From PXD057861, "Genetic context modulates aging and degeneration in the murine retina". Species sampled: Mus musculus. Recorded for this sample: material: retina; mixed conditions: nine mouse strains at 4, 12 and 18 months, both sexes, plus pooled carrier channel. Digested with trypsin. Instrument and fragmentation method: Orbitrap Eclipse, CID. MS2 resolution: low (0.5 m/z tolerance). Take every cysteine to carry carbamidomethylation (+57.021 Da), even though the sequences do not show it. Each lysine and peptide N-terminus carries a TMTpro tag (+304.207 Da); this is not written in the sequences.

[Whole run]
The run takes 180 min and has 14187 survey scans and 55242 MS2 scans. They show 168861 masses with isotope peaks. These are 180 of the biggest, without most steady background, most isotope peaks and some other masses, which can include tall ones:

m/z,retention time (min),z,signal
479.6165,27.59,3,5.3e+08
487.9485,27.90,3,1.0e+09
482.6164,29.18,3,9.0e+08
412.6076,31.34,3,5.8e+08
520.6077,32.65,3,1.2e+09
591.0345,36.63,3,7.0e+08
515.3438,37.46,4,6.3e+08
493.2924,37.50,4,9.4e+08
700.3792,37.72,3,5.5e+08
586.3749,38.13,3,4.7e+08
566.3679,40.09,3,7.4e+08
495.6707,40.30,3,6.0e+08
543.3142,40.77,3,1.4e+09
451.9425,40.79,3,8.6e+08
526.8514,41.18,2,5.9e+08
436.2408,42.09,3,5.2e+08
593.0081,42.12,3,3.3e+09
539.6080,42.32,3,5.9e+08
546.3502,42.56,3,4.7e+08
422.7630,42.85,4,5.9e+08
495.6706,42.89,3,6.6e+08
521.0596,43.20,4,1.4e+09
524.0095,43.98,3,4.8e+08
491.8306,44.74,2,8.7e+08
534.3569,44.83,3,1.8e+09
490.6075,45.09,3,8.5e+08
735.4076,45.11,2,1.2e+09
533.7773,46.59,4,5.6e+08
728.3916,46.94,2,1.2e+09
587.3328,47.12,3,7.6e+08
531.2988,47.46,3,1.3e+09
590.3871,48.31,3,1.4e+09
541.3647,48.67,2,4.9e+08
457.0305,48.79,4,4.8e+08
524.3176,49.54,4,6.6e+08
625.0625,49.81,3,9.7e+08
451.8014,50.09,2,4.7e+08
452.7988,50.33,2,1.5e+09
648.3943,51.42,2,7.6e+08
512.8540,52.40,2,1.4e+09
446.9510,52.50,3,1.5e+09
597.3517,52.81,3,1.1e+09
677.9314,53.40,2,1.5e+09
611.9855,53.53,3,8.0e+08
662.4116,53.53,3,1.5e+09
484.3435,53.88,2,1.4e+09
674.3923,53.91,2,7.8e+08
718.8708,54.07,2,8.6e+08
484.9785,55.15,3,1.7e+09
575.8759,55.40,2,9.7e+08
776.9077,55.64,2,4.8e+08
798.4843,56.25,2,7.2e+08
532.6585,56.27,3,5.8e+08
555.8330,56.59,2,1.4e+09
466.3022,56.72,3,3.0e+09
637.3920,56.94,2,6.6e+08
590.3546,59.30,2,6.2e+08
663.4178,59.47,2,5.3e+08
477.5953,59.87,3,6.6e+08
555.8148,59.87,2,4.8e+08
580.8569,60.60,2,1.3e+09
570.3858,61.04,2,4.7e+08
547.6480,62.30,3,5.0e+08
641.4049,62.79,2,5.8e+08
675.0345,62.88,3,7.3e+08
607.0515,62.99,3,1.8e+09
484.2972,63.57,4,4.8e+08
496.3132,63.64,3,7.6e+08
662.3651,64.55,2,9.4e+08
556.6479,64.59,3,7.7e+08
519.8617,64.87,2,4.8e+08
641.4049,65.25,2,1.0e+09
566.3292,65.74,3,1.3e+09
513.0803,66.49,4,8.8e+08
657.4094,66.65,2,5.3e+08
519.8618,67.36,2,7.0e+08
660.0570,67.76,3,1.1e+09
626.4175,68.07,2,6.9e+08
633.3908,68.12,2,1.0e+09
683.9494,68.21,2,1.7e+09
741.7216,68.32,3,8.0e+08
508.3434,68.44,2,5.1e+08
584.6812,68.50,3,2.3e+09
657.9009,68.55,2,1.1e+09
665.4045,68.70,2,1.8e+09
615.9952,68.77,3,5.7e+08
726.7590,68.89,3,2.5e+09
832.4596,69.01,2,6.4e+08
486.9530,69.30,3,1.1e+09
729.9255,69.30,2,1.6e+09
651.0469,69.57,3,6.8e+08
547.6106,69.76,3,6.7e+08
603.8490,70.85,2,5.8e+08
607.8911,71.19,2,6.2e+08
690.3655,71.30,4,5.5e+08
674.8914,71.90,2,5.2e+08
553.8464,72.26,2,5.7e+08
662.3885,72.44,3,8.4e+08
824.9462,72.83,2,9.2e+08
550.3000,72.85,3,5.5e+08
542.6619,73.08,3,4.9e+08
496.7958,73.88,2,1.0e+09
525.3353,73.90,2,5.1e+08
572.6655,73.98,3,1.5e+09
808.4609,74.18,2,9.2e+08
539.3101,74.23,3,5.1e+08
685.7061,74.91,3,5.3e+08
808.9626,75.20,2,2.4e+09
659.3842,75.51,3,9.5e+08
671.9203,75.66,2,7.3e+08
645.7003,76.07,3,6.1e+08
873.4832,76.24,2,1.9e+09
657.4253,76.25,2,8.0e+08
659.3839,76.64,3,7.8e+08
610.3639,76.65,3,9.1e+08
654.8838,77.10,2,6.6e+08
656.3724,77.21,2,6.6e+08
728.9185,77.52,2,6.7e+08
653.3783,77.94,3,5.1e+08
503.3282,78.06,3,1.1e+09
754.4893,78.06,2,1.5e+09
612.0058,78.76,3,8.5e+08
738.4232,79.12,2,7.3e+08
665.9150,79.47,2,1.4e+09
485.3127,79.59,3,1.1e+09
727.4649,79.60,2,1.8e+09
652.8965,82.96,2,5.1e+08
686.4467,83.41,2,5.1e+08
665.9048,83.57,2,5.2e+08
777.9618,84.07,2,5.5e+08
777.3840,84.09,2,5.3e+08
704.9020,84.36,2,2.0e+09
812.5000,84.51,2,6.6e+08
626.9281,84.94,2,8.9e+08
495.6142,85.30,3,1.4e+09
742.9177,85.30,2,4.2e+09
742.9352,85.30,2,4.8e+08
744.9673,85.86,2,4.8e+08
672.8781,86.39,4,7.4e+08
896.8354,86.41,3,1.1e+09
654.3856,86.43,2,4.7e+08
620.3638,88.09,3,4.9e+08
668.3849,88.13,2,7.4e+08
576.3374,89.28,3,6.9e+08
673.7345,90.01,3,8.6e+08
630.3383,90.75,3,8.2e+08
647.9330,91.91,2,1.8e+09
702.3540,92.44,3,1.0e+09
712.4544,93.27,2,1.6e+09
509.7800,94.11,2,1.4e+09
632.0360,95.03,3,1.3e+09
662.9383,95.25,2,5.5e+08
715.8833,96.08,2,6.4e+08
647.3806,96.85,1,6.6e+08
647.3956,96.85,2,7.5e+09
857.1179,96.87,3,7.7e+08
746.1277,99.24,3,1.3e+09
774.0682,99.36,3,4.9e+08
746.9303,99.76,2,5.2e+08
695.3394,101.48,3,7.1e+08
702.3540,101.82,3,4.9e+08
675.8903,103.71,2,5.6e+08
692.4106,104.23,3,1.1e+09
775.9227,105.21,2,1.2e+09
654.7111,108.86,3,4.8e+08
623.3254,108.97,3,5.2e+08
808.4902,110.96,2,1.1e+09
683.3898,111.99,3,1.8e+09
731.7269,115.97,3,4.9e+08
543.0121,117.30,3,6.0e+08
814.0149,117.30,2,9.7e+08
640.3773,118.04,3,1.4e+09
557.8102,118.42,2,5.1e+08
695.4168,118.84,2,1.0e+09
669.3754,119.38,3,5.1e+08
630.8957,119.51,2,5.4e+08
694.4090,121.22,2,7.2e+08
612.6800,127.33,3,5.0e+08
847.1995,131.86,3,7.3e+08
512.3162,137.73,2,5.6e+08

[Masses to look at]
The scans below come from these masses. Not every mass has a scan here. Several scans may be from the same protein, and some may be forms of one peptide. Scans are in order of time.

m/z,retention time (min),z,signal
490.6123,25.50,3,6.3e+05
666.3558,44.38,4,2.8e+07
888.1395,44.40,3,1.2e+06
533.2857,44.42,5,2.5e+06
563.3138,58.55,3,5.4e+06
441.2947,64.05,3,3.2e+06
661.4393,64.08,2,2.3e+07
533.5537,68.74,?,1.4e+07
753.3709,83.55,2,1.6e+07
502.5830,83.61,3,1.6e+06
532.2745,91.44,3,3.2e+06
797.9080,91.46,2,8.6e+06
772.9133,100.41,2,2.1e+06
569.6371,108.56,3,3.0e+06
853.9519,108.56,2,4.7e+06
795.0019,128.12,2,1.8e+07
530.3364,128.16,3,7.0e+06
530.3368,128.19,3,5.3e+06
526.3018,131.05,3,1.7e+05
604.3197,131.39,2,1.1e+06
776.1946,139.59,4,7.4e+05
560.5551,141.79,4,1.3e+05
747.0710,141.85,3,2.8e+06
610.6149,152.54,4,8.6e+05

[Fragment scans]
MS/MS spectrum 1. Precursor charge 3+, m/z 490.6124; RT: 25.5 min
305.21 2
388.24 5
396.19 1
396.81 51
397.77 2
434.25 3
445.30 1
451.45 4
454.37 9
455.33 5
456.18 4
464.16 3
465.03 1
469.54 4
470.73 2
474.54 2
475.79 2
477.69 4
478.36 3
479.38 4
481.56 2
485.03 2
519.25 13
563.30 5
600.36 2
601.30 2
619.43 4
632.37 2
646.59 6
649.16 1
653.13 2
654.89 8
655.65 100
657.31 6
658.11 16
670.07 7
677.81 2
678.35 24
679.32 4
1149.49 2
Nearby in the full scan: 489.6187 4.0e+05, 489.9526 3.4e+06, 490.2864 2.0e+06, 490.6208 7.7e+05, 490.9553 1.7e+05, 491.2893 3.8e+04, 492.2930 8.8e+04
First choice: EEDANRK (confidence 95%)
Protein: Cell adhesion molecule 2 (Cadm2, Q8BLQ9)
Assignments: y1 (451.45), y4 2+ (396.81), y5 2+ (454.37), y6 2+ (519.25), b2 (563.30), b3 (678.35), b3 iso1 (679.32)

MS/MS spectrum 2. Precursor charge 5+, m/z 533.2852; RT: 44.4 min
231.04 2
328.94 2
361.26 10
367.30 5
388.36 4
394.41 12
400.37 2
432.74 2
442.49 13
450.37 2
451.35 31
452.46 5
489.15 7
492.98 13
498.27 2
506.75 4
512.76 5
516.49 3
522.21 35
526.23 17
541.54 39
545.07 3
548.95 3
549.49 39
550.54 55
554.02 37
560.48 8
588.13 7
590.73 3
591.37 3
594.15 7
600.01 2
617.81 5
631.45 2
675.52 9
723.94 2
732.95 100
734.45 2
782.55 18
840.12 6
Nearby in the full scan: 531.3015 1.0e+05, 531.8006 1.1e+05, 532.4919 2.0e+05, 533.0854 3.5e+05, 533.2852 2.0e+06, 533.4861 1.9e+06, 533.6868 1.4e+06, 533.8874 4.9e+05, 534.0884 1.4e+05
First choice: RVAEDDEDDDVDTKK (confidence 99%)
Protein: Prothymosin alpha (Ptma, P26350)
Assignments: y1 (451.35), y2 2+ (442.49), y3 2+ (492.98), y4 2+ (550.54), b3 (631.45), b8 2+ (617.81), b9 2+ (675.52), b10 2+ (732.95), b11 2+ (782.55), b12 2+ (840.12), y1 iso1 (452.46)

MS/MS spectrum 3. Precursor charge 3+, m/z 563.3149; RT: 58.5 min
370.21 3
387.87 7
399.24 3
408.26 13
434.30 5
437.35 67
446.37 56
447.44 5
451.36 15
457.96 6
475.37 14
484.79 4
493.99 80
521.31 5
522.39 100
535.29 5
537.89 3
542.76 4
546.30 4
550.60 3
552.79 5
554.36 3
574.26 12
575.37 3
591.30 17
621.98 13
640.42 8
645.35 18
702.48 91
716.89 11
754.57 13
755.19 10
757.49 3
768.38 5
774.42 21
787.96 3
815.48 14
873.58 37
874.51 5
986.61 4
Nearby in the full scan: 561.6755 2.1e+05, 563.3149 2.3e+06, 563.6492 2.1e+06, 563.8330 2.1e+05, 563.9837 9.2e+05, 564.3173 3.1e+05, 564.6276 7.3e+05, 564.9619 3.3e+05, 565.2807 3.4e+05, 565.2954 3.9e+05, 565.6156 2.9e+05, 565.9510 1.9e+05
First choice: GIP(+15.99)GEVLGAQP(+15.99)GTR (confidence 65%)
Protein: Collagen alpha-2(IV) chain (Col4a2, P08122), if the peptide is right
Assignments: y4 (446.37), y5 (574.26), y7 (702.48), y8 (815.48), y8 2+ (408.26), y9 2+ (457.96), b2 (475.37), b5 (774.42), b6 (873.58), b6 2+ (437.35), b7 (986.61), b7 2+ (493.99), b10 2+ (621.98), b7-H2O 2+ (484.79), y10 2+ or b8 2+ (522.39), y6 or b4 (645.35), y5 iso1 (575.37), b6 iso1 (874.51)

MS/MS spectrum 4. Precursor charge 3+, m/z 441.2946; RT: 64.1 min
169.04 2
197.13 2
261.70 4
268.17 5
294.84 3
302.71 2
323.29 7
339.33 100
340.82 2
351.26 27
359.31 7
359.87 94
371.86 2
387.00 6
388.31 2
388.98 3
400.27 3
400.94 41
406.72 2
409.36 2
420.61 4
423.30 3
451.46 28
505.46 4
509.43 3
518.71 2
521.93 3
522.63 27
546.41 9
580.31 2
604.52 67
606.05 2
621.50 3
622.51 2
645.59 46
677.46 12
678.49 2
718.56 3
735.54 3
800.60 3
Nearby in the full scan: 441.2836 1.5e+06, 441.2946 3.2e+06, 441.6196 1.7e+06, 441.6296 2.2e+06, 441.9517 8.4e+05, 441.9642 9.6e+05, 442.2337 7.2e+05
First choice: TVVPVAK (confidence 99%)
Protein: Ketimine reductase mu-crystallin (Crym, O54983)
Assignments: y1 (451.46), y2 (522.63), y3 (621.50), y4 (718.56), y4 2+ (359.87), b3 (604.52), b4 2+ (351.26), b5 (800.60), b5 2+ (400.94)

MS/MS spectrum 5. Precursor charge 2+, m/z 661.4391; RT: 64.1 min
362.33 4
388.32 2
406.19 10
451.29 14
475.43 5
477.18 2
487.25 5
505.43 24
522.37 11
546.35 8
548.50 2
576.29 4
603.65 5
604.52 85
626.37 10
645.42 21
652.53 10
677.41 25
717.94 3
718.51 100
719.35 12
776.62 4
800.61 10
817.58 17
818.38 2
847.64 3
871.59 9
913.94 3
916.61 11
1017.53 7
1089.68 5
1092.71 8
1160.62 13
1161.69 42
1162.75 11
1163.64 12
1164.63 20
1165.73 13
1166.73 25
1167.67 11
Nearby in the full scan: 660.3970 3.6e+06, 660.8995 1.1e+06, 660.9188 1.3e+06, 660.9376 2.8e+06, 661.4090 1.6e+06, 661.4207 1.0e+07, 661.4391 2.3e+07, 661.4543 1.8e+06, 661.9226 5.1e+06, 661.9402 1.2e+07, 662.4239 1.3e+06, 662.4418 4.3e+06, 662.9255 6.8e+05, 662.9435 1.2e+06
Same neutral mass as scan 4, in a different charge state and at about the same time. Shared peaks include scan 4's b3, b5, y1, y2 and y4.
First choice: TVVPVAK (confidence 99%)
Protein: Ketimine reductase mu-crystallin (Crym, O54983)
Assignments: y1 (451.29), y2 (522.37), y4 (718.51), y5 (817.58), y6 (916.61), b1 (406.19), b2 (505.43), b3 (604.52), b5 (800.61), b6 (871.59), b2-H2O (487.25), a3 (576.29), prec-H2O 2+ (652.53), y4 iso1 (719.35)

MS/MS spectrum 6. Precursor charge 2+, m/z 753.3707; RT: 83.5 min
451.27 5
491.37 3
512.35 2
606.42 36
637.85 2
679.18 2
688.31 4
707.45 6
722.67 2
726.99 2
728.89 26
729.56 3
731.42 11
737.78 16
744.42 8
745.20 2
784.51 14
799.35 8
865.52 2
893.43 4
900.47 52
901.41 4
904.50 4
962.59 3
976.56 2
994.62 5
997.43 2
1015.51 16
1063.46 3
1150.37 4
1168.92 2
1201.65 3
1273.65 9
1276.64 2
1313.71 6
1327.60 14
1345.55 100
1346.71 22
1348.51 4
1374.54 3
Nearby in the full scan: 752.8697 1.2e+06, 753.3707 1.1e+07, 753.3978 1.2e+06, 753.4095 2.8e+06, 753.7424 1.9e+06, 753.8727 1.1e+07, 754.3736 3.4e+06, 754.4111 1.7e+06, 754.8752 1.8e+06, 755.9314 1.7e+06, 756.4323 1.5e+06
First choice: WDTWTSSYR (confidence 99%)
Protein: Beta-crystallin B1 (Crybb1, Q9WVJ5)
Assignments: y4 (512.35), y6 (799.35), y7 (900.47), y8 (1015.51), b1 (491.37), b2 (606.42), b3 (707.45), b4 (893.43), b5 (994.62), y8-H2O (997.43), b5-H2O (976.56), b8-H2O (1313.71), a4 (865.52), prec-H2O 2+ (744.42), y7 iso1 (901.41)

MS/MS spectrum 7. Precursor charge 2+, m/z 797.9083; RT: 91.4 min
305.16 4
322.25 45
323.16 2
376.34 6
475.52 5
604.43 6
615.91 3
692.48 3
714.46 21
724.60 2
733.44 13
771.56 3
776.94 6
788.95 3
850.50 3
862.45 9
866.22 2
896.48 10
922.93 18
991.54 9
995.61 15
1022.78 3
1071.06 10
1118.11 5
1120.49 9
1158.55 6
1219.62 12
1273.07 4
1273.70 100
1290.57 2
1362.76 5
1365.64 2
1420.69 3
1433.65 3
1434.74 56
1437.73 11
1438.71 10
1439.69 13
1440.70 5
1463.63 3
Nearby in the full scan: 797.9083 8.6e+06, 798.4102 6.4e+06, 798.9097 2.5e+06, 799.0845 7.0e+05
First choice: AVEEYVYDFR (confidence 99%)
Protein: Heat shock 70 kDa protein 4L (Hspa4l, P48722)
Assignments: y2 (322.25), y6 (862.45), y7 (991.54), y8 (1120.49), y9 (1219.62), b1 (376.34), b2 (475.52), b3 (604.43), b4 (733.44), b5 (896.48), b6 (995.61), b7 (1158.55), b8 (1273.70), b9 (1420.69), y2-NH3 (305.16), prec-H2O 2+ (788.95)

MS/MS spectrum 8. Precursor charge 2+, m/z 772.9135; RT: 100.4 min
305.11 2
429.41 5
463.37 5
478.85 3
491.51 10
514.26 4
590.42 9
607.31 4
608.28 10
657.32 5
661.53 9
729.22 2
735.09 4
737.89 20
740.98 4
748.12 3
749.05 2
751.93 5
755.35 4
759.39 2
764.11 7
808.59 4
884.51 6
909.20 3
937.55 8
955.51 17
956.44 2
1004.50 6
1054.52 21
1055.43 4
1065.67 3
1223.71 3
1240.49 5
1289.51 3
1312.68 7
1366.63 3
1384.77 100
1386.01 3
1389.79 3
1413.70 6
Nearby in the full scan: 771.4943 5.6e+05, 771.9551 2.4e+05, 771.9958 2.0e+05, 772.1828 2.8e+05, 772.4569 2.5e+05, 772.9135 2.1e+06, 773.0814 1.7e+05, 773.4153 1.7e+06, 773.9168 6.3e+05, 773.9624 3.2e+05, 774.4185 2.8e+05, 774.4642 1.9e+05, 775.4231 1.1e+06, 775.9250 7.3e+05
First choice: WVAFEQSAFR (confidence 99%)
Protein: Beta-crystallin B1 (Crybb1, Q9WVJ5)
Assignments: y5 (608.28), y7 (884.51), y8 (955.51), y9 (1054.52), b1 (491.51), b2 (590.42), b3 (661.53), b4 (808.59), b6 (1065.67), b8 (1223.71), prec-H2O 2+ (764.11), y8 iso1 (956.44), y9 iso1 (1055.43)

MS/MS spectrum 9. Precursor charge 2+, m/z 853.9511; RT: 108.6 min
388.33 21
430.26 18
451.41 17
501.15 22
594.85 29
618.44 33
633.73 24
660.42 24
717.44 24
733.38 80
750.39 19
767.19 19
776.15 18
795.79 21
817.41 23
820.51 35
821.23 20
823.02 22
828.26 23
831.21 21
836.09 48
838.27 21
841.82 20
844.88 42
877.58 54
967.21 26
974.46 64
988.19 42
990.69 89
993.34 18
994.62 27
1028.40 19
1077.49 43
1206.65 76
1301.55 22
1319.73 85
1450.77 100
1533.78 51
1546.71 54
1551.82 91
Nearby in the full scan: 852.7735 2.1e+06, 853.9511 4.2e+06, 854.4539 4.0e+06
First choice: TVLDSGISELMTH (confidence 99%)
Protein: Alpha-crystallin A chain (Cryaa, P24622)
Assignments: y3 (388.33), y4 (501.15), y6 (717.44), y9 (974.46), y12 (1301.55), b3 (618.44), b4 (733.38), b5 (820.51), b6 (877.58), b7 (990.69), b8 (1077.49), b9 (1206.65), b10 (1319.73), b11 (1450.77), b12 (1551.82), b12-H2O (1533.78), prec-H2O 2+ (844.88)

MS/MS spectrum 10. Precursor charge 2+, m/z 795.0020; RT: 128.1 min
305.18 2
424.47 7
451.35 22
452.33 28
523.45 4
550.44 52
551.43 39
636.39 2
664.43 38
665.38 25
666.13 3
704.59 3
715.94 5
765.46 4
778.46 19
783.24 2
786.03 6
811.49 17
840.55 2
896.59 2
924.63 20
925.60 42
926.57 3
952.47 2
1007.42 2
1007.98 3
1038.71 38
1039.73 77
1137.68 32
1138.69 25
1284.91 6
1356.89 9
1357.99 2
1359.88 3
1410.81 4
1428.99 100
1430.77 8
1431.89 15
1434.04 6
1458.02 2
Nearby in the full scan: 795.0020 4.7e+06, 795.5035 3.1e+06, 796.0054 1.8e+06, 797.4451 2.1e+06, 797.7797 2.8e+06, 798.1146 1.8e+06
First choice: FVIFLDVK (confidence 99%)
Protein: Alpha-crystallin A chain (Cryaa, P24622)
Assignments: y1 (451.35), y2 (550.44), y4 (778.46), y5 (925.60), y6 (1038.71), y7 (1137.68), b1 (452.33), b3 (664.43), b4 (811.49), b5 (924.63), b6 (1039.73), a2 (523.45), a3 (636.39), a5 (896.59), prec-H2O 2+ (786.03), y5 iso1 (926.57)

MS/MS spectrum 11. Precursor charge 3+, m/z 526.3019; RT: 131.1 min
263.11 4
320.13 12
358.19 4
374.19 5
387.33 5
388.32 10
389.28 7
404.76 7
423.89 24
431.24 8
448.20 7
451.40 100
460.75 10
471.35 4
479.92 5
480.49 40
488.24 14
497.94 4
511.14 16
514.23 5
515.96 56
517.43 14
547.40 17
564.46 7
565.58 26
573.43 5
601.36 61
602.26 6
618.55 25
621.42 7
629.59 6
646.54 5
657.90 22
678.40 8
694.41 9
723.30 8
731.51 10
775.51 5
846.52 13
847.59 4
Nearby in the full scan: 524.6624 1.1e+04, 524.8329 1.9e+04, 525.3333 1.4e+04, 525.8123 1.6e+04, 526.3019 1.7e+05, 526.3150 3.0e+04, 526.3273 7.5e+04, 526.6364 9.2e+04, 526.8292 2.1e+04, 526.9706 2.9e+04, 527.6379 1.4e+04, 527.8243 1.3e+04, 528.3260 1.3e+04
First choice: VEIEAIAVQGPF (confidence 99%)
Protein: 2-iminobutanoate/2-iminopropanoate deaminase (Rida, P52760)
Assignments: y2 (263.11), y3 (320.13), y4 (448.20), y5 (547.40), y7 (731.51), b3 (646.54), b4 (775.51), b4 2+ (388.32), b5 (846.52), b5 2+ (423.89), b6 2+ (480.49), b7 2+ (515.96), b8 2+ (565.58), b10 2+ (657.90), y4-NH3 (431.24), b6-H2O 2+ (471.35), a3 or y6 (618.55), b5 iso1 (847.59)

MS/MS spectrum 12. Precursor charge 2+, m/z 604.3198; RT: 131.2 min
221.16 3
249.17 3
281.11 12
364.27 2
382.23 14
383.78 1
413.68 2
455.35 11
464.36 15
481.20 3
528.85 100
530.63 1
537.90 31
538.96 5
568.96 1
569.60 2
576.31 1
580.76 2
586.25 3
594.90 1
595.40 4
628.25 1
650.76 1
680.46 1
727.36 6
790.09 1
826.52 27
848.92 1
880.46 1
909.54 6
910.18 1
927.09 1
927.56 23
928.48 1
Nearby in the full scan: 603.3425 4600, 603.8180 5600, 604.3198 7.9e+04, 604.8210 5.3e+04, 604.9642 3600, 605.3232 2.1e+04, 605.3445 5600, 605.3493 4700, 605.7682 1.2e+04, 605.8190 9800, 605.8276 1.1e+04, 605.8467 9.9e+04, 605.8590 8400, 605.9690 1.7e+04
First choice: GFAFVTFD (confidence 99%)
Protein: Heterogeneous nuclear ribonucleoprotein A1 (Hnrnpa1, P49312) (or a close relative)
Assignments: y2 (281.11), y3 (382.23), y4 (481.20), b4 (727.36), b5 (826.52), b6 (927.56), b6-H2O (909.54), prec-H2O 2+ (595.40), b6 iso1 (928.48)

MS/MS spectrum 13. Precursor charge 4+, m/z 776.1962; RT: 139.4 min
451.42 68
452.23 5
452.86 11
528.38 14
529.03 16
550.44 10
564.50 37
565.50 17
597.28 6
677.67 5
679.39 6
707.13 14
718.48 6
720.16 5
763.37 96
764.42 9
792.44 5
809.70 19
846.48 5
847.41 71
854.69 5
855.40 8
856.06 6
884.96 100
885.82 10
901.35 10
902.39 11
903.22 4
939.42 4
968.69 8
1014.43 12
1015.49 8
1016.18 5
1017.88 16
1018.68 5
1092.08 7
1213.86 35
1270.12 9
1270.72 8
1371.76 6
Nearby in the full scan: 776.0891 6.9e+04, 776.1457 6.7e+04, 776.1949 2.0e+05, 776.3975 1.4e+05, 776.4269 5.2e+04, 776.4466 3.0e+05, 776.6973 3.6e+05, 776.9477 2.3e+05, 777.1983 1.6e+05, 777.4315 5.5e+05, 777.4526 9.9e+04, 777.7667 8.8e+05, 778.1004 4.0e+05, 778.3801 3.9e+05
First choice: unknown

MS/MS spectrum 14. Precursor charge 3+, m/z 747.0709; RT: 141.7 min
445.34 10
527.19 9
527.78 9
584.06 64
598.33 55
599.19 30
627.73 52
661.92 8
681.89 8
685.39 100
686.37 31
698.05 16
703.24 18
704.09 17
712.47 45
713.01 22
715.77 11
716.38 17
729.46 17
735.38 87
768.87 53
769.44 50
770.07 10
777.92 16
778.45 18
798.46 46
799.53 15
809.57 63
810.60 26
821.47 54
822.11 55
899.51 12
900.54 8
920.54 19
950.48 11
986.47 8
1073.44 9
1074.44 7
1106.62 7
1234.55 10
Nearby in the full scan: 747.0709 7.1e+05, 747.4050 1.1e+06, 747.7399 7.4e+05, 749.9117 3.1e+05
First choice: YDLLPFLSSTISPYYR (confidence 90%)
Protein: Alpha-crystallin A chain (Cryaa, P24622)
Assignments: y4 (598.33), y5 (685.39), y6 (798.46), y7 (899.51), y8 (986.47), y9 (1073.44), y12 2+ (715.77), b4 (809.57), b8 2+ (627.73), b11 2+ (777.92), b12 2+ (821.47), b9-H2O 2+ (661.92), b10-H2O 2+ (712.47), y5 iso1 (686.37), y6 iso1 (799.53), b4 iso1 (810.60), y7 iso1 (900.54), y9 iso1 (1074.44)

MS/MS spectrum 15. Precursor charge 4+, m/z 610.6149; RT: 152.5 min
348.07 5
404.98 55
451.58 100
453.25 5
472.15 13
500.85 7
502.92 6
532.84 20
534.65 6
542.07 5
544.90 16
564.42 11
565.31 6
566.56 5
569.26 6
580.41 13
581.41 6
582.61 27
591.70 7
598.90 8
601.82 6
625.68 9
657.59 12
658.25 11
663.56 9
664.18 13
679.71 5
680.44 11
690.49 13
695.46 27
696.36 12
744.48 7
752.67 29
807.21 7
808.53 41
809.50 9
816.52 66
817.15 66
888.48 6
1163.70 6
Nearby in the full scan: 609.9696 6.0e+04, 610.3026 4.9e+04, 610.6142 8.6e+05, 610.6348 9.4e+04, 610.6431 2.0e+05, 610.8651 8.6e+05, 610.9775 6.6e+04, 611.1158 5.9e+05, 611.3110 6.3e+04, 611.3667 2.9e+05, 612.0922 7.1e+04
First choice: YNIIPVLSDILQESVK (confidence 90%)
Protein: V-type proton ATPase subunit H (Atp6v1h, Q8BVE3)
Assignments: y1 (451.58), y12 2+ (816.52), b2 (582.61), b3 (695.46), b4 (808.53), b4 2+ (404.98), b2-H2O (564.42), b3 iso1 (696.36), b4 iso1 (809.50)

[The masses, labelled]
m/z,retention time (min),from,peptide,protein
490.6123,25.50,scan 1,EEDANRK,Cadm2
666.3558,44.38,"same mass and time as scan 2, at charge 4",RVAEDDEDDDVDTKK,Ptma
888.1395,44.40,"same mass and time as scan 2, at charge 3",RVAEDDEDDDVDTKK,Ptma
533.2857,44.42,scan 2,RVAEDDEDDDVDTKK,Ptma
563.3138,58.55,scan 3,GIP(+15.99)GEVLGAQP(+15.99)GTR (uncertain),"Col4a2, if the peptide is right"
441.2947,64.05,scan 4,TVVPVAK,Crym
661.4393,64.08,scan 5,TVVPVAK,Crym
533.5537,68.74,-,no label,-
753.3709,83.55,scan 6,WDTWTSSYR,Crybb1
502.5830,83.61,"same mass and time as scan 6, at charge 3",WDTWTSSYR,Crybb1
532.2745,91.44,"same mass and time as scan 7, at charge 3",AVEEYVYDFR,Hspa4l
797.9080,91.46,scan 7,AVEEYVYDFR,Hspa4l
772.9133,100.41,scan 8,WVAFEQSAFR,Crybb1
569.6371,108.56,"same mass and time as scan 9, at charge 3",TVLDSGISELMTH,Cryaa
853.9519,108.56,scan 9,TVLDSGISELMTH,Cryaa
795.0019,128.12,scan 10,FVIFLDVK,Cryaa
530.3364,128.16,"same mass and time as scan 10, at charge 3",FVIFLDVK,Cryaa
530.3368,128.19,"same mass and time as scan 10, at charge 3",FVIFLDVK,Cryaa
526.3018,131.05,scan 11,VEIEAIAVQGPF,Rida
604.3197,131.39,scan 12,GFAFVTFD,Hnrnpa1 (or a close relative)
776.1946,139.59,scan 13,no label,-
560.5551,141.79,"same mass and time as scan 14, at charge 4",YDLLPFLSSTISPYYR,Cryaa
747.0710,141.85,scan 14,YDLLPFLSSTISPYYR,Cryaa
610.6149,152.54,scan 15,YNIIPVLSDILQESVK,Atp6v1h

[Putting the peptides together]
- Scans 6 and 8: 2 peptides of Beta-crystallin B1 (Crybb1, Q9WVJ5). These scans cover residues 99-108 and 122-130 of its 250 residues.
- Scans 9, 10 and 14: 3 peptides of Alpha-crystallin A chain (Cryaa, P24622). These scans cover residues 34-49, 55-67 and 94-101 of its 196 residues.